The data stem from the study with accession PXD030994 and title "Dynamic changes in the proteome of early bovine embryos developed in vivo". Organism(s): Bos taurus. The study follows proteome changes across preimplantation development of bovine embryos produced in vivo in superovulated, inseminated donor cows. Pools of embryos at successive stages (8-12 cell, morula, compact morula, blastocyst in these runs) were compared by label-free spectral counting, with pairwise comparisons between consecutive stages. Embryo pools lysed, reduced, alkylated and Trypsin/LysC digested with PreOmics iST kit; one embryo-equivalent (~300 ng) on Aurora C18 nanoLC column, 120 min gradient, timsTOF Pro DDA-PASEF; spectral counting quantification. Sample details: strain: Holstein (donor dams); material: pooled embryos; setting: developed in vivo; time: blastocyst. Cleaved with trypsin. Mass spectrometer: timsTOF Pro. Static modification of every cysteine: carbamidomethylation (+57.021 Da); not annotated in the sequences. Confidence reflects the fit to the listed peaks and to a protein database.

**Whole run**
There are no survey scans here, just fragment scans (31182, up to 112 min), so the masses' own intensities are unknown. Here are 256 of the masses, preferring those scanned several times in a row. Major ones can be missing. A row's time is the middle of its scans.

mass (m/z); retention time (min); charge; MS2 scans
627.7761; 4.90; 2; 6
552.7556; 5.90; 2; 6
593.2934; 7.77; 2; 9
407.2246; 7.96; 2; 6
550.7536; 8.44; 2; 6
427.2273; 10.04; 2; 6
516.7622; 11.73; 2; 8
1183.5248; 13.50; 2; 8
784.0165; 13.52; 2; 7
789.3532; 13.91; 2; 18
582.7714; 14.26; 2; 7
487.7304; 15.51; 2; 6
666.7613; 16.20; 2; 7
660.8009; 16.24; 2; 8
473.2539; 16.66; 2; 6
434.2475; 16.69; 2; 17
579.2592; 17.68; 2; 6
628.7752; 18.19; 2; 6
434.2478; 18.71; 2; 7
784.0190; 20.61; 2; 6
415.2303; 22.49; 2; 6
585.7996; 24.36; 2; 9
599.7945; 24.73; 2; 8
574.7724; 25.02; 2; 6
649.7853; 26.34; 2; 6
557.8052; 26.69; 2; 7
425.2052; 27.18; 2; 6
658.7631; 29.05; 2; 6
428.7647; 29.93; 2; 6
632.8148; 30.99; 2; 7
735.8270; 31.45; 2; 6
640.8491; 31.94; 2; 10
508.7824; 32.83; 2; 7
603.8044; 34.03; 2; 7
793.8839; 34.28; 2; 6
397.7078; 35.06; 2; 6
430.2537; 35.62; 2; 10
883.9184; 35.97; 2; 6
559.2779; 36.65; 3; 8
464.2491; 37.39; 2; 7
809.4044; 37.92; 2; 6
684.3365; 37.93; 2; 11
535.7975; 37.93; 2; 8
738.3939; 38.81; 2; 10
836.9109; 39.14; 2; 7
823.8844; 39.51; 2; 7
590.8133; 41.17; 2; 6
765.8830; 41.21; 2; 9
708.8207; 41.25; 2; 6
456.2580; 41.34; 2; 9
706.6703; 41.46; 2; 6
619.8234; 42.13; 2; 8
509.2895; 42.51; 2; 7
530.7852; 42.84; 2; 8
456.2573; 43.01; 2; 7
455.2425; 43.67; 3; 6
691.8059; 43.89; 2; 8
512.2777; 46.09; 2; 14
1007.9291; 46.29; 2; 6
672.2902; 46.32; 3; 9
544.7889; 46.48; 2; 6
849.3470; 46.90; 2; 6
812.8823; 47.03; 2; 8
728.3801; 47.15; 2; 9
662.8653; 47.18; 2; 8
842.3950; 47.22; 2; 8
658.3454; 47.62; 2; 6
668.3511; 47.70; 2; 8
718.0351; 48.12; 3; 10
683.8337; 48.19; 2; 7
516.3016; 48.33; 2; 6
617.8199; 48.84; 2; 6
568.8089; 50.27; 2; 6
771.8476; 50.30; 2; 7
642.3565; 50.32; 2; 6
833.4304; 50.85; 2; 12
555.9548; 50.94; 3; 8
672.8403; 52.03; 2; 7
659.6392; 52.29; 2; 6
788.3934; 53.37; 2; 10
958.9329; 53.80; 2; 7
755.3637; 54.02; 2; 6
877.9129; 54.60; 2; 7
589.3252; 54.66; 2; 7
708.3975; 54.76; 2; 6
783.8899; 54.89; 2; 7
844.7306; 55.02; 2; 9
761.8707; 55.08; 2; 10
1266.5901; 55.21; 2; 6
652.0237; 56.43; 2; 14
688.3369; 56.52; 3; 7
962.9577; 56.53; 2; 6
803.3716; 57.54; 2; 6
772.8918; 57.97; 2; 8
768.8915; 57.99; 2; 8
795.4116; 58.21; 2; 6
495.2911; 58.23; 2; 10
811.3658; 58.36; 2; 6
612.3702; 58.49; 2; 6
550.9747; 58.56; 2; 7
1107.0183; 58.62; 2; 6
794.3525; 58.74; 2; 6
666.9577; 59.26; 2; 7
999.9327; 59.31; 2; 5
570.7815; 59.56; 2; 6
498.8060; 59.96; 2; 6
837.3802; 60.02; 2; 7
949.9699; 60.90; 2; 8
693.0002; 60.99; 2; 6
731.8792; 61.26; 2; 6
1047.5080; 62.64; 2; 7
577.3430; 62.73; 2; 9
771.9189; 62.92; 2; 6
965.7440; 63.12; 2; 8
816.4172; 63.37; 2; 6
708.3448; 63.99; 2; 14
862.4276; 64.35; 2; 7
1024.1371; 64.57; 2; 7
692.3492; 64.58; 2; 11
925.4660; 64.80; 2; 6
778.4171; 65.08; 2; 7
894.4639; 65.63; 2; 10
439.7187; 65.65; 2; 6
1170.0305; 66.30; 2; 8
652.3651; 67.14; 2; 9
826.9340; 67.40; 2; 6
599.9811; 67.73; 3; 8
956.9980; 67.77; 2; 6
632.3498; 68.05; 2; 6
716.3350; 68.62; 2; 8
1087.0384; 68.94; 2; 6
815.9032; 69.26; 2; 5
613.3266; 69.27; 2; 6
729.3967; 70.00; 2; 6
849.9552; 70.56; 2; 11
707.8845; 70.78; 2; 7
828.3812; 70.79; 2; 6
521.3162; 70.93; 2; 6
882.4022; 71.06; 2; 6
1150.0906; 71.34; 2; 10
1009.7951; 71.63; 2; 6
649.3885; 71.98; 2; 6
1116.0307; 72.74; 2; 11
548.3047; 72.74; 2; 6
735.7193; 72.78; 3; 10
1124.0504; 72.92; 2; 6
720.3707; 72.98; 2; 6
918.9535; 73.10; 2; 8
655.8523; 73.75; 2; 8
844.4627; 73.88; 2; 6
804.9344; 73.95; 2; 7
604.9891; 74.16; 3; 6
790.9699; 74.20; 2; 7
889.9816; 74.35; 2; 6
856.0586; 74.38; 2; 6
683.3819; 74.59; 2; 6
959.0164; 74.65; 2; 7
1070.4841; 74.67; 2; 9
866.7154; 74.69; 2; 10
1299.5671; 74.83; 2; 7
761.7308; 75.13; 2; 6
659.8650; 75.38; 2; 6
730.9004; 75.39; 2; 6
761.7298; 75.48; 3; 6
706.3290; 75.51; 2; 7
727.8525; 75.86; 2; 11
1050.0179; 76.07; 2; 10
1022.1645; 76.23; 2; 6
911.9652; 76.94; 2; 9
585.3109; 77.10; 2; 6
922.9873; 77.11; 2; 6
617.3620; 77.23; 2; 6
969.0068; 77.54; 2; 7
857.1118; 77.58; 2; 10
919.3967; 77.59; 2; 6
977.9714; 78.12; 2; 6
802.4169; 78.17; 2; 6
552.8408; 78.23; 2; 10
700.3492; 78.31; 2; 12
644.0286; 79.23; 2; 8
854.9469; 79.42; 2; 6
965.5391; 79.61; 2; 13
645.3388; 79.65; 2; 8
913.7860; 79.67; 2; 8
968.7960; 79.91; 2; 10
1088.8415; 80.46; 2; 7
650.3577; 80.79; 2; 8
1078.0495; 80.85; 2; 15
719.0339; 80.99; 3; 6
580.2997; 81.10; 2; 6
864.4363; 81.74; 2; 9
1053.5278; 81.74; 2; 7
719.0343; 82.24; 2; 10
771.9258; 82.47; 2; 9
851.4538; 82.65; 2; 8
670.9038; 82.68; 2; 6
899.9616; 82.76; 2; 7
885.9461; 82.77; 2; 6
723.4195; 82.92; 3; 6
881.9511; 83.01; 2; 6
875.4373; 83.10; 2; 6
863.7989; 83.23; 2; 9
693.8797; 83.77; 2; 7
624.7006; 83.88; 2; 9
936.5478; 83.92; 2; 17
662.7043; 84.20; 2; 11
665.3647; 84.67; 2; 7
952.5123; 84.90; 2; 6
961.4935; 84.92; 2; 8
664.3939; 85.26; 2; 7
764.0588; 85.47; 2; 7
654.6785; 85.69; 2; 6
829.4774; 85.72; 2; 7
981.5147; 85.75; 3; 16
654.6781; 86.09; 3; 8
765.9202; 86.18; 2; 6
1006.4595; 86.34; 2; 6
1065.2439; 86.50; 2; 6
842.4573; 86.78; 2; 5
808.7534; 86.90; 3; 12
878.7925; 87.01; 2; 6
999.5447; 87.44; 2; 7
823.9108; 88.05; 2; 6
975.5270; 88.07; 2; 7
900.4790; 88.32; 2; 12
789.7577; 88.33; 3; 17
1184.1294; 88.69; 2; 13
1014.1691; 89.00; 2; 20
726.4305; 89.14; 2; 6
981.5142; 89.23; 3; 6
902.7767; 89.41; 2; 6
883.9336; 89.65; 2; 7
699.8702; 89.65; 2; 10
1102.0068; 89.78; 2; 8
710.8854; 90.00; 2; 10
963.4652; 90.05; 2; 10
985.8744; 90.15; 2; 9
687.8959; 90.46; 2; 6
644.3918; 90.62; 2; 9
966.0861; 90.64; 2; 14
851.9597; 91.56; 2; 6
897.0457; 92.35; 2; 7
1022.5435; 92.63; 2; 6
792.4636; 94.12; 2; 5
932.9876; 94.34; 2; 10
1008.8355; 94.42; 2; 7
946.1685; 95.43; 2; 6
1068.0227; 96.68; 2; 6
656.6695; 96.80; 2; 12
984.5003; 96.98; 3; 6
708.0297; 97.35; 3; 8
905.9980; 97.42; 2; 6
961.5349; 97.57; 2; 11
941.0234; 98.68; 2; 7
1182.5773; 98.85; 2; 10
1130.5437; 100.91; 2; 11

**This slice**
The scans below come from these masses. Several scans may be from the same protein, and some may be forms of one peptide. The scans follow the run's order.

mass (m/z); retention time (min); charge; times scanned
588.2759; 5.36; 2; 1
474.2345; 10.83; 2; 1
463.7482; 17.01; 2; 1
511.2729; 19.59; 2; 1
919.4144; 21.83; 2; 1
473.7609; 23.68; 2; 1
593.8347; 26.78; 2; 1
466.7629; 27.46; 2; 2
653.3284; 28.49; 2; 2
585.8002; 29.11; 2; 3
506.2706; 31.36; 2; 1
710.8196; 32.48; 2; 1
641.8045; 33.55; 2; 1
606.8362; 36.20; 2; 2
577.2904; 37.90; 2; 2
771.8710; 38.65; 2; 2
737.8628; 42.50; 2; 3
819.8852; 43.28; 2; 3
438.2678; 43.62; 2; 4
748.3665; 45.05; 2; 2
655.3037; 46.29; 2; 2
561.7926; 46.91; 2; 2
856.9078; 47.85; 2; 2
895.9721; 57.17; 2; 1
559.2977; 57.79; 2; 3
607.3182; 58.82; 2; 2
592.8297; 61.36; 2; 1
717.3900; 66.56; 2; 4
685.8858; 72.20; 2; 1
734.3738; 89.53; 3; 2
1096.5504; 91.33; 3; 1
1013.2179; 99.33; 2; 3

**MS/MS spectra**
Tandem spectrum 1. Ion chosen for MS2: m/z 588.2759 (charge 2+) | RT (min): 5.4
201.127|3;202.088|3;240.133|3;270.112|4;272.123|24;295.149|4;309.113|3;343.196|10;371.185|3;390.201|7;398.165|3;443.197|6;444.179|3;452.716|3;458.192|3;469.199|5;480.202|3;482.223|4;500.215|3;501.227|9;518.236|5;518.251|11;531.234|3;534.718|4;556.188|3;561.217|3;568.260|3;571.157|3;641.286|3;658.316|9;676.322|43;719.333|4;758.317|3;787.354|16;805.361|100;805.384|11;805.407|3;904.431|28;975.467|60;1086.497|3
Assignments: y4 (390.201), y5 +Q (518.251), y6(2+) +A (295.149), y7 +S (676.322), y8 +E (805.361), y9 +V (904.431), y9(2+) (452.716), y10 +A (975.467), b3 +AEA (272.123), b4 +V (371.185), y5-NH3 (501.227), y7-H2O (658.316), y8-H2O (787.354), y11-H2O (1086.497), b5-H2O (482.223), a4 (343.196)
Peptide call: AEAVESAQAGDK
Reliability: secure, 99%
Also possible: none
Source protein: DNA replication licensing factor MCM6 (MCM6, Q2KIZ8)

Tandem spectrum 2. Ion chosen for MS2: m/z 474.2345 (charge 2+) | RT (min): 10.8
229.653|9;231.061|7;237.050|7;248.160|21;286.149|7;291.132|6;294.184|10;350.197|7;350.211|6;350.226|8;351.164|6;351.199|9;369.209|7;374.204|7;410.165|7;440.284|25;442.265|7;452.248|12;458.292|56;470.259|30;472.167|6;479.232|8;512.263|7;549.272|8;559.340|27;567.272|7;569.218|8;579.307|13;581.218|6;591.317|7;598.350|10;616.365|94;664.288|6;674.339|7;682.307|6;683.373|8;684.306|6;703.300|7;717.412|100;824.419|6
Assignments: y2 +TK (248.160), y4 +PI (458.292), y4(2+) (229.653), y5 +T (559.340), y6 +G (616.365), y7 +T (717.412), b2 +DD (231.061), y4-H2O (440.284), y6-H2O (598.350), y7-H2O(2+) (350.211), b5-H2O (472.167), b6-H2O (569.218), b7-H2O (682.307)
Peptide call: DDTGTPITK
Reliability: secure, 99%
Also possible: none
Source protein: Sodium-dependent phosphate transport protein 2B (SLC34A2, Q27960)

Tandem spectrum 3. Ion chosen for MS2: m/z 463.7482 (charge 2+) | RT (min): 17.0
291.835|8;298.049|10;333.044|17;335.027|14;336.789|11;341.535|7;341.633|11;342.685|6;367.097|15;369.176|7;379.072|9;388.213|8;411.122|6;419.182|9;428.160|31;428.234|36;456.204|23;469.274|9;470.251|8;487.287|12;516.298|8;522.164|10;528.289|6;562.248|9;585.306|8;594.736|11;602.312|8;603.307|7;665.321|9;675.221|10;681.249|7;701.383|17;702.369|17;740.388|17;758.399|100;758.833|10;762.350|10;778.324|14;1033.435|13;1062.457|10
Assignments: y4 (388.213), y5 +V (487.287), y6 +D (602.312), y7 +V (701.383), y8 +G (758.399), y9(2+) +P (428.234), y5-H2O (469.274), y7-NH3(2+) (342.685), y8-H2O (740.388), b8-H2O (665.321), PGVD internal (369.176)
Peptide call: APGVDVSGPK
Reliability: secure, 99%
Also possible: none
Source protein: AHNAK nucleoprotein (AHNAK, A0A3Q1NE82)

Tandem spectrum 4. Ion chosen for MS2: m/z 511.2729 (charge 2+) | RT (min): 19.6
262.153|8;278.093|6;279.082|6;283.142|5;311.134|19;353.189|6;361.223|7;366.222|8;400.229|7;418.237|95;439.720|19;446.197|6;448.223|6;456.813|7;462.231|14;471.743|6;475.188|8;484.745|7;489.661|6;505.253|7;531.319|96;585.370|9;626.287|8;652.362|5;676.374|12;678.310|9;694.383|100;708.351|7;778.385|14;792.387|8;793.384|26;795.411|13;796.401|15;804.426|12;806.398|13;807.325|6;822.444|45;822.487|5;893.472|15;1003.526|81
Assignments: y2 +SR (262.153), y3 +V (361.223), y4 +G (418.237), y5 +L (531.319), y6 +Y (694.383), y7 +Q (822.444), y8 +A (893.472), y4-H2O (400.229), y6-H2O (676.374), y7-H2O (804.426), b3-NH3 (311.134), QYLG internal (462.231)
Peptide call: QAQYLGVSR
Reliability: secure, 99%
Also possible: none
Source protein: Adenosylhomocysteinase (AHCY, Q3MHL4)

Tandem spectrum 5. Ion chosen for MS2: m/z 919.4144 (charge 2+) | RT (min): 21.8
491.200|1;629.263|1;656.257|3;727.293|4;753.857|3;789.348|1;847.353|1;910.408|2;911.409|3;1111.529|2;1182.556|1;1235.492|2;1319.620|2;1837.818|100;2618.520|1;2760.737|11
Assignments: y10 (1111.529), y11 +A (1182.556), y12 +H (1319.620), b5 (656.257), b6 +A (727.293), b11 (1235.492), precursor-H2O(2+) (910.408), precursor (1837.818)
Peptide call: TCAWHAGADHQEVLDK
Reliability: probable, 90%
Also possible: none
Source protein: NACHT, LRR and PYD domains-containing protein 5 (NLRP5, Q647I9)

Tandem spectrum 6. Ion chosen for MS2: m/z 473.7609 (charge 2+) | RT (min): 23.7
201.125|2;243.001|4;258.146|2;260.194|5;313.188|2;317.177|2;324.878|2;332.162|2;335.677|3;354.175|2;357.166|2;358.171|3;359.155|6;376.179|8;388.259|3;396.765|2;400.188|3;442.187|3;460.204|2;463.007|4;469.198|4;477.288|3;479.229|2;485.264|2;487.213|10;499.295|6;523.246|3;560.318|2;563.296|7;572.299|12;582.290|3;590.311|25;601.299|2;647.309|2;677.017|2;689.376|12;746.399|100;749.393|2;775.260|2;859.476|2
Assignments: y2 +IK (260.194), y3 +Q (388.259), y5 +DS (590.311), y6 +V (689.376), y7 +G (746.399), y8 +L (859.476), b2 +SL (201.125), b3 +G (258.146), y5-H2O (572.299), GVDS internal (359.155)
Peptide call: SLGVDSQIK
Reliability: secure, 99%
Also possible: none
Source protein: Phospholipase A-2-activating protein (PLAA, A7Z055)

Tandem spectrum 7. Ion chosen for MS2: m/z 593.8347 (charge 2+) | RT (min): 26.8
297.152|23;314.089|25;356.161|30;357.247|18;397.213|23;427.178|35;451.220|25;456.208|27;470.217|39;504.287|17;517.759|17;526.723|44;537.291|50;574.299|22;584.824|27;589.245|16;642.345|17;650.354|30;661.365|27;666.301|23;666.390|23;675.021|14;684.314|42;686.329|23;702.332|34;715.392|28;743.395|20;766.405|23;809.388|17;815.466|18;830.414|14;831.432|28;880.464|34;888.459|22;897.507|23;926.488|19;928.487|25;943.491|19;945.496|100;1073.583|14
Assignments: y3 +IPK (357.247), y8 (888.459), y9 +G (945.496), y10 +K (1073.583), y10(2+) (537.291), b6 (642.345), b7 +T (743.395), b8 +S (830.414), b9 +I (943.491), b4-NH3 (397.213), b9-NH3 (926.488), a7 (715.392), precursor-H2O(2+) (584.824)
Peptide call: IKGDLDTSIPK
Reliability: secure, 99%
Also possible: none
Source protein: AHNAK nucleoprotein (AHNAK, A0A3Q1NE82)

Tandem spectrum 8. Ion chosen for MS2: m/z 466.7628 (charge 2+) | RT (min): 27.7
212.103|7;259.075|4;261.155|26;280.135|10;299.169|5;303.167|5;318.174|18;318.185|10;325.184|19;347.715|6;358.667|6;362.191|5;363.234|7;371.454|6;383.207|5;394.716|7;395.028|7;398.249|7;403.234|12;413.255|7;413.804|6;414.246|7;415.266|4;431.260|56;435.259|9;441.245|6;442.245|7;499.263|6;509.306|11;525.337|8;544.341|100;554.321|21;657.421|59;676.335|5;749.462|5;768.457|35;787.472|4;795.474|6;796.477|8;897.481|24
Assignments: y3 +GGK (261.155), y4 +G (318.174), y5 +L (431.260), y6 +L (544.341), y7 +L (657.421), y8-NH3 (768.457), b2-CH4SO (212.103), b2-NH3 (259.075), b3-CH4SO (325.184)
Peptide call: M(ox)QLLLGGGK
Reliability: secure, 99%
Also possible: none
Source protein: NACHT, LRR and PYD domains-containing protein 5 (NLRP5, Q647I9)

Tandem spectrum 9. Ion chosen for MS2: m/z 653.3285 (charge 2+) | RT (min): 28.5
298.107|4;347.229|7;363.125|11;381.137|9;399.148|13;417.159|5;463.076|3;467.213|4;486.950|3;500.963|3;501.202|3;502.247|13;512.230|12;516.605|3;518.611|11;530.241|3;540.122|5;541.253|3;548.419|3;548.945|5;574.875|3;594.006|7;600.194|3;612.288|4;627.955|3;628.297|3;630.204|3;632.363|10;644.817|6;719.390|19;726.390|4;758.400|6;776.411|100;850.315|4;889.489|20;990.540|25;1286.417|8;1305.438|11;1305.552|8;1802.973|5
Assignments: y3 +TVK (347.229), y6 +GEV (632.363), y7 +S (719.390), y8 +G (776.411), y9 +I (889.489), y10 +T (990.540), b4 (417.159), b5 +I (530.241), y8-H2O (758.400), b4-H2O (399.148), b5-H2O (512.230), a5 (502.247), precursor-NH3(2+) (644.817)
Peptide call: EGETIGSGEVTVK
Reliability: secure, 99%
Also possible: none
Source protein: Sulfite oxidase, mitochondrial (SUOX, Q3MHX0)

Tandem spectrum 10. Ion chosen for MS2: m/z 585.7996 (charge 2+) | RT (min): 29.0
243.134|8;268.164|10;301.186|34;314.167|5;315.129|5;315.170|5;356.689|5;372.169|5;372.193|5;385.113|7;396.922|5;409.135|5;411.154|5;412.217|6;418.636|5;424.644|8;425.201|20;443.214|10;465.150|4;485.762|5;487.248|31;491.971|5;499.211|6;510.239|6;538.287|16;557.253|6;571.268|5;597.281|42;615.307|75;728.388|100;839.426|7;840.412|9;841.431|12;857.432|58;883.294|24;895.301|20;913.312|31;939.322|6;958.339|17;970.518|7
Assignments: y3 +PGK (301.186), y5 +GE (487.248), y6 +Q (615.307), y7 +L (728.388), y8 +E (857.432), y9 +L (970.518), y9(2+) (485.762), b3 +EAL (314.167), b4 +E (443.214), y4-H2O (412.217), y8-H2O (839.426), y8-NH3 (840.412), b4-H2O (425.201), b5-H2O (538.287), LE internal (243.134), QGE internal (315.129)
Peptide call: EALELQGEPGK
Reliability: secure, 99%
Also possible: none
Source protein: NACHT, LRR and PYD domains-containing protein 5 (NLRP5, Q647I9)

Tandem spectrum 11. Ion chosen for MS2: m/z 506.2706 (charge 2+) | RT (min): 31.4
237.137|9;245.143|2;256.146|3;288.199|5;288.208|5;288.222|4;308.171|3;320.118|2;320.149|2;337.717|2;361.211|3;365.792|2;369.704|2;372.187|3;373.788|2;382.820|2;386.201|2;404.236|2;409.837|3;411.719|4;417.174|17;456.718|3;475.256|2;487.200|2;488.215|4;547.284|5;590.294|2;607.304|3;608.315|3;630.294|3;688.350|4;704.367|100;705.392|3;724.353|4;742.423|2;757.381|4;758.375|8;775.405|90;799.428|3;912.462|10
Assignments: y2 +LR (288.199), y5 +GFD (607.304), y6 +P (704.367), y7 +A (775.405), y8 +H (912.462), b2 +VH (237.137), b3 +A (308.171), b7 (724.353), y3-NH3 (386.201), y5-NH3 (590.294), y7-H2O (757.381), y7-NH3 (758.375), PGFD internal (417.174)
Peptide call: VHAPGFDLR
Reliability: secure, 99%
Also possible: none
Source protein: AHNAK nucleoprotein (AHNAK, A0A3Q1NE82)

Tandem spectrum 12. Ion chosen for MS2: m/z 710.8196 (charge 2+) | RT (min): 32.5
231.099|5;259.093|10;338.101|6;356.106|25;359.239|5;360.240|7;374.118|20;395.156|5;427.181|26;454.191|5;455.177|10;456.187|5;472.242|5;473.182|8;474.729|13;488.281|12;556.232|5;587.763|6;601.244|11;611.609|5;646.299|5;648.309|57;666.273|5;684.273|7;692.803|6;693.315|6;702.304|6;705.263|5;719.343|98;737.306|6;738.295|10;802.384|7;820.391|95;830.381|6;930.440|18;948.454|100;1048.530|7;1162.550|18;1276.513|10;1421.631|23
Assignments: y3 +ALR (359.239), y4 +E (488.281), y5 +C (648.309), y6 +A (719.343), y7 +T (820.391), y8 +Q (948.454), y8(2+) (474.729), y10 +DV (1162.550), y11(2+) +E (646.299), b2 +EE (259.093), b3 +D (374.118), b4 +V (473.182), b5 +Q (601.244), y7-H2O (802.384), y8-H2O (930.440), b3-H2O (356.106), b4-H2O (455.177), b6-H2O (684.273), a2 (231.099)
Peptide call: EEDVQTACEALR
Reliability: secure, 99%
Also possible: none
Source protein: NACHT, LRR and PYD domains-containing protein 5 (NLRP5, Q647I9)

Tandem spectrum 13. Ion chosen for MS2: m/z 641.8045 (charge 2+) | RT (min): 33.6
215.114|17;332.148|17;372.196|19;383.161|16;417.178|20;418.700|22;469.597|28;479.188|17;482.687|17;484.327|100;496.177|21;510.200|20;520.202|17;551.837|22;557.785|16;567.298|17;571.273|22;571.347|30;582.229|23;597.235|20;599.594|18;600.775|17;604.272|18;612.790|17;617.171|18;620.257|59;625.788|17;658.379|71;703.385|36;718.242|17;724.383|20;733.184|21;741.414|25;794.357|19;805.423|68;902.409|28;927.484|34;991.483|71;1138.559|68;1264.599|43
Assignments: y4 (484.327), y5 +S (571.347), y6 +S (658.379), y7 +M(ox) (805.423), y9 +GE (991.483), y10 +F (1138.559), y9-CH4SO (927.484)
Peptide call: SGFGEM(ox)SSPVIR
Reliability: secure, 99%
Also possible: none
Source protein: Nuclear pore complex protein (NUP107, E1BDU0)

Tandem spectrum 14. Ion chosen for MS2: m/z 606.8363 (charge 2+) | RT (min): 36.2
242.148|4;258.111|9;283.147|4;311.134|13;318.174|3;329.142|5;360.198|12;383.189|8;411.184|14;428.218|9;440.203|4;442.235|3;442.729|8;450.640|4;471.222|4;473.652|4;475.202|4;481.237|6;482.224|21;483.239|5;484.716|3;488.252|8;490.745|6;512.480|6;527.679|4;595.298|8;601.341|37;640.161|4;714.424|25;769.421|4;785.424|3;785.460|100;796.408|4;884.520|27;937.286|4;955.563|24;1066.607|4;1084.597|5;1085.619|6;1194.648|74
Assignments: y3 +GQR (360.198), y4 +Q (488.252), y5 +L (601.341), y6 +L (714.424), y7 +A (785.460), y8 +V (884.520), y9 +A (955.563), y10 +E (1084.597), b2 +QE (258.111), b3 +A (329.142), b4 +V (428.218), y4-NH3 (471.222), y10-H2O (1066.607), b3-H2O (311.134), b4-NH3 (411.184), b5-H2O (481.237), b5-NH3 (482.224), b6-NH3 (595.298), LQ internal (242.148)
Peptide call: QEAVALLQGQR
Reliability: secure, 99%
Also possible: none
Source protein: Adapter molecule crk (CRK, E1BQ32)

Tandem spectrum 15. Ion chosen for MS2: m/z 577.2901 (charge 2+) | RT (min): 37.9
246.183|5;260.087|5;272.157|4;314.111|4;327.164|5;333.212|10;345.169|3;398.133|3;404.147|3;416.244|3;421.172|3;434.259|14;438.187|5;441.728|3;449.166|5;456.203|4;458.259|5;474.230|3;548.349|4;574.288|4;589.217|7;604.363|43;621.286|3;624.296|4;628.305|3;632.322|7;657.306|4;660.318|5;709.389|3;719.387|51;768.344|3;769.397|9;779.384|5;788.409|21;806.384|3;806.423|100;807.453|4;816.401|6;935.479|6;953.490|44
Assignments: y2 +VK (246.183), y3 +S (333.212), y4 +T (434.259), y6 +GI (604.363), y7 +D (719.387), y8 +S (806.423), y9 +F (953.490), y4-H2O (416.244), y8-H2O (788.409), y9-H2O (935.479), b6-H2O (589.217), SDG internal (260.087), GIT internal (272.157), AFSD internal (421.172)
Peptide call: EAFSDGITSVK
Reliability: secure, 99%
Also possible: none
Source protein: Asparagine synthetase [glutamine-hydrolyzing] (ASNS, Q1LZA3)

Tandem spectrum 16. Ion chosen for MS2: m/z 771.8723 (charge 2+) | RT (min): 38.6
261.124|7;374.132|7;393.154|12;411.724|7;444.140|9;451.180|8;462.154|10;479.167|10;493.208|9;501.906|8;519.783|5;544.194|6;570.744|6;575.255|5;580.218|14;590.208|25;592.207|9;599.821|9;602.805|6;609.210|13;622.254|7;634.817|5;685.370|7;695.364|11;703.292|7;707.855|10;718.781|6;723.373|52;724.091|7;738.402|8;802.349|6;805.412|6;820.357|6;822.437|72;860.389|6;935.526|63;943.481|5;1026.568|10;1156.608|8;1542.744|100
Assignments: y5 (723.373), y6 +V (822.437), y6(2+) (411.724), y7 +I (935.526), b7 (820.357), y6-NH3 (805.412), b5-H2O (590.208), b6-H2O (703.292), b7-H2O (802.349)
Peptide call: ESEDFIVEQYKR
Reliability: probable, 90%
Also possible: none
Source protein: DNA replication licensing factor MCM6 (MCM6, Q2KIZ8)

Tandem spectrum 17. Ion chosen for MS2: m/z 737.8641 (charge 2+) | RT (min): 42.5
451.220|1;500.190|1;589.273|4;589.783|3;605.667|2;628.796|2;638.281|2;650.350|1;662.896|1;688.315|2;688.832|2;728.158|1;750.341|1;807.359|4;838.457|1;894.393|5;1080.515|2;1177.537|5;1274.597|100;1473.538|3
Assignments: y6 (750.341), y7 +G (807.359), y8 +S (894.393), y10 +SV (1080.515), y11 +P (1177.537), y11(2+) (589.273), y12 +P (1274.597), y13(2+) +T (688.315), y12-H2O(2+) (628.796), b7-H2O (650.350)
Peptide call: VTPPSVSGSPDFER
Reliability: secure, 99%
Also possible: none
Source protein: Microsomal glutathione S-transferase 2 (MGST2, Q2KJG4)

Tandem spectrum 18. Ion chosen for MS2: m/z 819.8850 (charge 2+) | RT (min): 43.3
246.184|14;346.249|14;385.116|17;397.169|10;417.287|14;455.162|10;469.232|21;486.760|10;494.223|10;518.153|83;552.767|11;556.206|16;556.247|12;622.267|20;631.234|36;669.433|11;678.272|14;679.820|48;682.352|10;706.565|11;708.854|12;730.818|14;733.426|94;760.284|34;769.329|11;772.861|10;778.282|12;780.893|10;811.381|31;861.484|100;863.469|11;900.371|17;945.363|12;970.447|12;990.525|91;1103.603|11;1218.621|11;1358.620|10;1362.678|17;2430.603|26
Assignments: y2 +VK (246.184), y7 (733.426), y8 +Q (861.484), y9 +E (990.525), y10 +L (1103.603), y11 +D (1218.621), y13 +SG (1362.678), b7 (778.282), y9-H2O(2+) (486.760), b5-H2O (518.153), b6-H2O (631.234), b7-H2O (760.284), b9-H2O (945.363), precursor-NH3(2+) (811.381)
Peptide call: EM(ox)SGDLEQGM(ox)LAVVK
Reliability: secure, 99%
Also possible: none
Source protein: Annexin A11 (ANXA11, P27214)

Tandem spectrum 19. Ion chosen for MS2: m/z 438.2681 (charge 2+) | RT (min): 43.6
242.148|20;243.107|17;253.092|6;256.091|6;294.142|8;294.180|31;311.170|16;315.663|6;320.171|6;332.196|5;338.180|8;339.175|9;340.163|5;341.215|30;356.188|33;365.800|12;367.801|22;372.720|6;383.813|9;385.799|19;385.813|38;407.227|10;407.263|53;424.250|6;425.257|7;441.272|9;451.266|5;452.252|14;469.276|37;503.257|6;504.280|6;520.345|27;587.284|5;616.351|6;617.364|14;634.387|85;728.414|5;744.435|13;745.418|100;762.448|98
Assignments: y2 +FK (294.180), y3 +I (407.263), y4 +L (520.345), y5 +N (634.387), y6 +Q (762.448), b2 +IQ (242.148), b3 +N (356.188), b4 +L (469.276), y5-NH3 (617.364), y6-NH3 (745.418), b3-H2O (338.180), b4-H2O (451.266), b4-NH3 (452.252), QN internal (243.107), NLI internal (341.215)
Peptide call: IQNLIFK
Reliability: secure, 99%
Also possible: none
Source protein: NACHT, LRR and PYD domains-containing protein 5 (NLRP5, Q647I9)

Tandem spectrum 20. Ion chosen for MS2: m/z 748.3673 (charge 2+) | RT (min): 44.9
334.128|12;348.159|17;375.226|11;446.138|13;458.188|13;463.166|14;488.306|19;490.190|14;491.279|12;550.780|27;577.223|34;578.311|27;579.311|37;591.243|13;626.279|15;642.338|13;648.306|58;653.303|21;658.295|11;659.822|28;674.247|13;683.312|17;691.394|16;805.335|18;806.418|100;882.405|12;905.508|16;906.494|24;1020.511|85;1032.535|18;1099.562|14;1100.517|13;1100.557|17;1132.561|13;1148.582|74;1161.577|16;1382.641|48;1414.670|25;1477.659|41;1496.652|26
Assignments: y5 (491.279), y6 +S (578.311), y7 +L (691.394), y8 +D (806.418), y10 +DV (1020.511), y11 +Q (1148.582), y12(2+) +M(ox) (648.306), y13 +S (1382.641), b3 +ISM(ox) (348.159), b5 +QD (591.243), b7 +VD (805.335), y13-NH3(2+) (683.312), b10-H2O (1100.517), QDVD internal (458.188), M(ox)QDV internal (490.190)
Peptide call: ISM(ox)QDVDLSLGSSK
Reliability: secure, 99%
Also possible: none
Source protein: AHNAK nucleoprotein (AHNAK, A0A3Q1NE82)

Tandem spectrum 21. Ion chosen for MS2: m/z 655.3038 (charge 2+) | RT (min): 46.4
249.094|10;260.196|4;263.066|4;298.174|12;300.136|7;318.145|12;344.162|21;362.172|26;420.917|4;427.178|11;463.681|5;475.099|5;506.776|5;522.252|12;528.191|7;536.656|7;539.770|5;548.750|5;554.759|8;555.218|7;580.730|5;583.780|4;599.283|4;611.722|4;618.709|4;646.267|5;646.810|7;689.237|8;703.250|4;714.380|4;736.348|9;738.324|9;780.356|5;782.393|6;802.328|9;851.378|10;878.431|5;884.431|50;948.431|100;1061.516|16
Assignments: y2 +LK (260.196), y4 +M(ox)D (522.252), y6 +VD (736.348), y7 +D (851.378), y8 +P (948.431), y9 +L (1061.516), b3 +M(ox)TL (362.172), y8-CH4SO (884.431), b3-CH4SO (298.174), b3-H2O (344.162), DM(ox) internal (263.066), PDVD internal (427.178), PDVDM(ox)D internal (689.237)
Peptide call: M(ox)TLPDVDM(ox)DLK
Reliability: secure, 99%
Also possible: none
Source protein: AHNAK nucleoprotein (AHNAK, A0A3Q1NE82)

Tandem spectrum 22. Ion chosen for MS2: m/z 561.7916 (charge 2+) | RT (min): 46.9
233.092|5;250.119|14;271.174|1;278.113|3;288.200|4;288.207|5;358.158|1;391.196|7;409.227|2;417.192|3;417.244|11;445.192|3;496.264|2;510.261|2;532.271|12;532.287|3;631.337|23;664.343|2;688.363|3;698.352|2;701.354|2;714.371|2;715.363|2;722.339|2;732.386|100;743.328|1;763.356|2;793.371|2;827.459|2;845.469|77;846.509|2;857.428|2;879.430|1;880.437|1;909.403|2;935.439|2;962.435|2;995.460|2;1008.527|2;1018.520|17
Assignments: y2 +LR (288.200), y3 +E (417.244), y4 +D (532.271), y5 +V (631.337), y6 +T (732.386), y7 +I (845.469), y8 +Y (1008.527), b2 +NY (278.113), b3 +I (391.196), y2-NH3 (271.174), y6-H2O (714.371), y6-NH3 (715.363), y7-H2O (827.459), a2 (250.119), DEL internal (358.158), TVDE internal (445.192)
Peptide call: NYITVDELR
Reliability: secure, 99%
Also possible: none
Source protein: Alpha-actinin-1 (ACTN1, Q3B7N2)

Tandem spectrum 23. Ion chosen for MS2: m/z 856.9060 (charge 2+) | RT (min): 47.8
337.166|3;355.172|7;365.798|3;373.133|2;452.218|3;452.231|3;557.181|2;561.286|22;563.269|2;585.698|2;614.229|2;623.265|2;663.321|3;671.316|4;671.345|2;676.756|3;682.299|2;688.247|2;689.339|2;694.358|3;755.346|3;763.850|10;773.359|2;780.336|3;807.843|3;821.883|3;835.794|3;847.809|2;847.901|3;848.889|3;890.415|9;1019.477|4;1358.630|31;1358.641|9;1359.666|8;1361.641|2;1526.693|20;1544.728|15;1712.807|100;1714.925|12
Assignments: y5 (561.286), y6 +Q (689.339), y8 +NS (890.415), y9 +E (1019.477), y12 +PEL (1358.641), y13 +W (1544.728), b3 +APW (355.172), b4 +P (452.231), b6 +EL (694.358), y6-H2O (671.345), y12-NH3(2+) (671.316), y13-H2O (1526.693), y13-H2O(2+) (763.850), b3-H2O (337.166), b5-H2O (563.269), precursor-H2O(2+) (847.901), precursor (1712.807)
Peptide call: APWPELENSQPTSEK
Reliability: secure, 99%
Also possible: none
Source protein: Sodium-dependent phosphate transport protein 2B (SLC34A2, Q27960)

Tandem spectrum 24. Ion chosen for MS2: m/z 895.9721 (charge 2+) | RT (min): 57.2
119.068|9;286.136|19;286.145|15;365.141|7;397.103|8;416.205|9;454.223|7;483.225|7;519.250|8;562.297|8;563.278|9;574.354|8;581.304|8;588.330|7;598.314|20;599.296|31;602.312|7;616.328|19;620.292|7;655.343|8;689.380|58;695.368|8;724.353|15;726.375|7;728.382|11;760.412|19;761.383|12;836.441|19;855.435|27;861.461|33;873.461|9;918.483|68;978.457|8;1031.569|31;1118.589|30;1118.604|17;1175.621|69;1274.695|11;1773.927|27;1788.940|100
Assignments: y6 (574.354), y7 +D (689.380), y8 +A (760.412), y9 +T (861.461), y10 +G (918.483), y11 +I (1031.569), y12 +S (1118.604), y13 +G (1175.621), y14 +V (1274.695), b6 (616.328), b9 +GSI (873.461), y18-H2O(2+) (836.441), b3-H2O (286.136), b6-H2O (598.314), b6-NH3 (599.296), b7-H2O (655.343), a6 (588.330)
Peptide call: TTTVNVGSIGTADGSALVK
Reliability: secure, 99%
Also possible: none
Source protein: Exosome complex component RRP43 (EXOSC8, Q2KHU3)

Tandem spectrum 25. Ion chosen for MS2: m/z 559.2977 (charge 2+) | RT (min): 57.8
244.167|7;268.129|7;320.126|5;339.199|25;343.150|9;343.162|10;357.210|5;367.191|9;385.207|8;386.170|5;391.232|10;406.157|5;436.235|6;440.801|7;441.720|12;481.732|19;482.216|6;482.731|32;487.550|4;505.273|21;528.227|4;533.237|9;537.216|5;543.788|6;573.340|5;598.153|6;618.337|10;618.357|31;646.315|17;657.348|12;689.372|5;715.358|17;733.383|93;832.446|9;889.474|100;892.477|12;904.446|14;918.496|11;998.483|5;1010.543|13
Assignments: y2 +PK (244.167), y3 +F (391.232), y4 +N (505.273), y5 +I (618.357), y6 +D (733.383), y6(2+) (367.191), y7 +V (832.446), y8 +G (889.474), b4 (385.207), y8-H2O(2+) (436.235), b3-H2O (268.129), b5-H2O (482.216), a4 (357.210), DIN internal (343.162)
Peptide call: EVGVDINFPK
Reliability: secure, 99%
Also possible: none
Source protein: AHNAK nucleoprotein (AHNAK, A0A3Q1NE82)

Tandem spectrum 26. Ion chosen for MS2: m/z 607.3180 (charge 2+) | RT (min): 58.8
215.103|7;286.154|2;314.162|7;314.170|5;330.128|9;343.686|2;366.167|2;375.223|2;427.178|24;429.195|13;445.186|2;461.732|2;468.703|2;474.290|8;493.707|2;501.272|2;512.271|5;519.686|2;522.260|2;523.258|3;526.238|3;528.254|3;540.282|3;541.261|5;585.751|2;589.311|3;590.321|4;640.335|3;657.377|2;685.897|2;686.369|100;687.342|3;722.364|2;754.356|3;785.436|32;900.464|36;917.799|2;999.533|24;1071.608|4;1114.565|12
Assignments: y3 +DIK (375.223), y4 +V (474.290), y5 +D (589.311), y6 +P (686.369), y6(2+) (343.686), y7 +V (785.436), y8 +D (900.464), y9 +V (999.533), y10 +D (1114.565), b2 +VD (215.103), b3 +V (314.170), b4 +D (429.195), y5-H2O(2+) (286.154), DVD internal (330.128), DVPD internal (427.178)
Peptide call: VDVDVPDVDIK
Reliability: secure, 99%
Also possible: none
Source protein: AHNAK nucleoprotein (AHNAK, A0A3Q1NE82)

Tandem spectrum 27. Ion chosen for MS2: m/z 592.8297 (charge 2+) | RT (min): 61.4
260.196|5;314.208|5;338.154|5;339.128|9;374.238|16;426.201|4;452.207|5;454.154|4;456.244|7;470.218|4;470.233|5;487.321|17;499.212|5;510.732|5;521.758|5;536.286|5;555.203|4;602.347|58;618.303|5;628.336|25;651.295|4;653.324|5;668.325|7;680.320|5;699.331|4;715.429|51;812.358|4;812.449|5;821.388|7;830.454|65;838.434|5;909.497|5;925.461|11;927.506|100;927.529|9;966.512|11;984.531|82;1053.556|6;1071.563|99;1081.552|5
Assignments: y2 +LK (260.196), y3 +N (374.238), y4 +L (487.321), y5 +D (602.347), y6 +L (715.429), y7 +D (830.454), y8 +P (927.506), y9 +G (984.531), y10 +S (1071.563), y10(2+) (536.286), b5 (470.218), b9 (925.461), y7-H2O (812.449), y8-H2O (909.497), y9-H2O (966.512), y10-H2O (1053.556), b5-H2O (452.207), b7-H2O (680.320), LDLN internal (456.244), PDLDLN internal (668.325)
Peptide call: ISGPDLDLNLK
Reliability: secure, 99%
Also possible: none
Source protein: AHNAK nucleoprotein (AHNAK, A0A3Q1NE82)

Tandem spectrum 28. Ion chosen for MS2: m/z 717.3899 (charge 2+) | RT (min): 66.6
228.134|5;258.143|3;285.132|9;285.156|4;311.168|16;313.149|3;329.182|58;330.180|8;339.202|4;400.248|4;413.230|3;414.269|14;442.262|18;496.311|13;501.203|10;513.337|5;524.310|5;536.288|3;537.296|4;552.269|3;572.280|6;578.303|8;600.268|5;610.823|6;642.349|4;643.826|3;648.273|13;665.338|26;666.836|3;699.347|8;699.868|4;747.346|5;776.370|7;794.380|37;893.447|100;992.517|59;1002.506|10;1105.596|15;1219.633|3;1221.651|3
Assignments: y4 (578.303), y5 +S (665.338), y6 +E (794.380), y7 +V (893.447), y8 +V (992.517), y9 +L (1105.596), y10 +N (1219.633), b3 +LTN (329.182), b4 +L (442.262), y3-H2O (413.230), y6-H2O (776.370), b3-H2O (311.168), b5-NH3 (524.310), a4 (414.269), NL internal (228.134), FH internal (285.132), ESFH internal (501.203)
Peptide call: LTNLVVESFHFK
Reliability: secure, 99%
Also possible: none
Source protein: Sodium-dependent phosphate transport protein 2B (SLC34A2, Q27960)

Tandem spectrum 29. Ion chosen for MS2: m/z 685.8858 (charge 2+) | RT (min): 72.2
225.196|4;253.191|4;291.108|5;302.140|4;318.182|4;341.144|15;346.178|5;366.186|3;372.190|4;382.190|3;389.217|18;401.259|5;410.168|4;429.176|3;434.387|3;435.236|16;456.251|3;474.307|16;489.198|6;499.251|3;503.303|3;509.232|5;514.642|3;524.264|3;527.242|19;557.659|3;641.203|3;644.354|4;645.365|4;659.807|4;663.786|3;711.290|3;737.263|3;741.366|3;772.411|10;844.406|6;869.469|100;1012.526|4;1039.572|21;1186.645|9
Assignments: y6 (644.354), y8 +GA (772.411), y9 +P (869.469), y9(2+) (435.236), y11 +GL (1039.572), y12 +F (1186.645), b4 (389.217), IFG internal (318.182), PGAD internal (341.144), PGADSV internal (527.242)
Peptide call: AIFGLPGADSVPVK
Reliability: probable, 90%
Also possible: none
Source protein: UTP6 small subunit processome component (UTP6, A0ABI0P218)

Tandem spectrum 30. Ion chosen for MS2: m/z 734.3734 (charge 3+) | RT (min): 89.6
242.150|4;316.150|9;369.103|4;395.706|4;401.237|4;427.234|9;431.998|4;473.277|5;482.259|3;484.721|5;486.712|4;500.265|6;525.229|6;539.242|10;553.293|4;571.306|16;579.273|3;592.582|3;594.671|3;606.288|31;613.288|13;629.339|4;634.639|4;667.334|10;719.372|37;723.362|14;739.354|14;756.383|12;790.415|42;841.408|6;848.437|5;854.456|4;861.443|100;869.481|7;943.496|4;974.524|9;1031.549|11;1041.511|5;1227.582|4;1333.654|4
Assignments: y5 (606.288), y6 +L (719.372), y7 +A (790.415), y7(2+) (395.706), y8 +A (861.443), y9 +I (974.524), y10 +G (1031.549), y14(2+) (723.362), y19(2+) (943.496), b3 +SLD (316.150), b5 +LA (500.265), b6 +A (571.306), b8 +NA (756.383), b9 +L (869.481), b11 +GD (1041.511), b13 +EG (1227.582), b5-H2O (482.259), b6-H2O (553.293), b7-H2O (667.334), b8-NH3 (739.354), ALG internal (242.150)
Peptide call: SLDLAANALGDEGIAALCEGLK
Reliability: secure, 99%
Also possible: none
Source protein: NACHT, LRR and PYD domains-containing protein 5 (NLRP5, Q647I9)

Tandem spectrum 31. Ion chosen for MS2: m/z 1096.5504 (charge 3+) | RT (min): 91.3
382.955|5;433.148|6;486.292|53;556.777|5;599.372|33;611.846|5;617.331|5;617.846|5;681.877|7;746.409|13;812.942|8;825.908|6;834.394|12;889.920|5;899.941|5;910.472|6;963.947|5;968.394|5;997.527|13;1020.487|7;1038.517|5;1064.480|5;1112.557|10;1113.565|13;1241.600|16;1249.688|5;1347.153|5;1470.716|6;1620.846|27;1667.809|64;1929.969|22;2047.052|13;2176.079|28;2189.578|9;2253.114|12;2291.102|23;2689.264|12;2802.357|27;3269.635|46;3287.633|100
Assignments: y4 (486.292), y5 +L (599.372), y8 +PWD (997.527), y9 +D (1112.557), y9(2+) (556.777), y10 +E (1241.600), y14 (1667.809), y19 (2253.114), b12 (1249.688), b13(2+) +I (681.877), b14(2+) +E (746.409), b15 +E (1620.846), b19 (2047.052), b20 +E (2176.079), b21 +D (2291.102), b24 +PWD (2689.264), b25 +L (2802.357), y14-NH3(2+) (825.908), y15-H2O(2+) (889.920), b18-H2O (1929.969), precursor (3287.633), y9 M+1 (1113.565)
Peptide call: IELVPSHSTATLIEEPTEVEDPWDLPELK
Reliability: probable, 90%
Also possible: none
Source protein: Sodium-dependent phosphate transport protein 2B (SLC34A2, Q27960)

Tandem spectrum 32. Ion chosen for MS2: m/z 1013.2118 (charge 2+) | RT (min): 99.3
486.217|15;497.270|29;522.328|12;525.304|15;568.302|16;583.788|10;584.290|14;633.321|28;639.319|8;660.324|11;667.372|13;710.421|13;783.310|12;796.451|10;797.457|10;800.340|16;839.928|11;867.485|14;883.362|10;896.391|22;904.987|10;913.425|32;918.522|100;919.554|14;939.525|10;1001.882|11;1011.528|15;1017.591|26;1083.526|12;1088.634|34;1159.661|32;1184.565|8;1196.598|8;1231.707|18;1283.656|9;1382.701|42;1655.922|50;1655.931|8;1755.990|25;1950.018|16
Assignments: none
Peptide call: unidentified

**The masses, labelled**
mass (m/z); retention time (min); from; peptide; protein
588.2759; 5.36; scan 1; AEAVESAQAGDK; MCM6
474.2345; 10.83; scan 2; DDTGTPITK; SLC34A2
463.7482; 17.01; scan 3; APGVDVSGPK; AHNAK
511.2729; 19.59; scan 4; QAQYLGVSR; AHCY
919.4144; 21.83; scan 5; TCAWHAGADHQEVLDK; NLRP5
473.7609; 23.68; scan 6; SLGVDSQIK; PLAA
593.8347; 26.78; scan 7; IKGDLDTSIPK; AHNAK
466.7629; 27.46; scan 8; M(ox)QLLLGGGK; NLRP5
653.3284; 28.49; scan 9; EGETIGSGEVTVK; SUOX
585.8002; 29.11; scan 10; EALELQGEPGK; NLRP5
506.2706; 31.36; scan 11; VHAPGFDLR; AHNAK
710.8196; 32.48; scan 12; EEDVQTACEALR; NLRP5
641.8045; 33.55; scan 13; SGFGEM(ox)SSPVIR; NUP107
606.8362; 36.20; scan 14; QEAVALLQGQR; CRK
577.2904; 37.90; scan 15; EAFSDGITSVK; ASNS
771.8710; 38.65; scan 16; ESEDFIVEQYKR; MCM6
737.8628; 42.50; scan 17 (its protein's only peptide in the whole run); VTPPSVSGSPDFER; MGST2 (rests on one peptide)
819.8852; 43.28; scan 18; EM(ox)SGDLEQGM(ox)LAVVK; ANXA11
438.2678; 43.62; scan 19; IQNLIFK; NLRP5
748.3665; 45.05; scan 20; ISM(ox)QDVDLSLGSSK; AHNAK
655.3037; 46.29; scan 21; M(ox)TLPDVDM(ox)DLK; AHNAK
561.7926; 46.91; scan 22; NYITVDELR; ACTN1
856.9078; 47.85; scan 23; APWPELENSQPTSEK; SLC34A2
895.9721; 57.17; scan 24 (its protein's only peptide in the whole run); TTTVNVGSIGTADGSALVK; EXOSC8 (rests on one peptide)
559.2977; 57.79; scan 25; EVGVDINFPK; AHNAK
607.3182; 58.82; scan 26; VDVDVPDVDIK; AHNAK
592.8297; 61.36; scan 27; ISGPDLDLNLK; AHNAK
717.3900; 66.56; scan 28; LTNLVVESFHFK; SLC34A2
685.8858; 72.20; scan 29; AIFGLPGADSVPVK; UTP6
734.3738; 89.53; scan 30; SLDLAANALGDEGIAALCEGLK; NLRP5
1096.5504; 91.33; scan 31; IELVPSHSTATLIEEPTEVEDPWDLPELK; SLC34A2
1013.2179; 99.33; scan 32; not assigned; -

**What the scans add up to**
- Scans 1 and 16: 2 peptides of DNA replication licensing factor MCM6 (MCM6, Q2KIZ8). These scans cover residues 230-241 and 589-600 of its 821 residues.
- Scans 2, 23, 28 and 31: 4 peptides of Sodium-dependent phosphate transport protein 2B (SLC34A2, Q27960). These scans cover residues 2-16, 38-75 and 243-254 of its 693 residues.
- Scans 3, 7, 11, 20, 21, 25, 26 and 27: 8 peptides of AHNAK nucleoprotein (AHNAK, A0A3Q1NE82). These scans cover residues 502-515, 1069-1079, 1952-1962, 4275-4285, 4889-4898, 5039-5049, 5066-5074 and 5427-5436 of its 5640 residues.
- Scans 5, 8, 10, 12, 19 and 30: 6 peptides of NACHT, LRR and PYD domains-containing protein 5 (NLRP5, Q647I9). These scans cover residues 339-347, 353-368, 380-390, 711-717, 750-761 and 968-989 of its 1098 residues.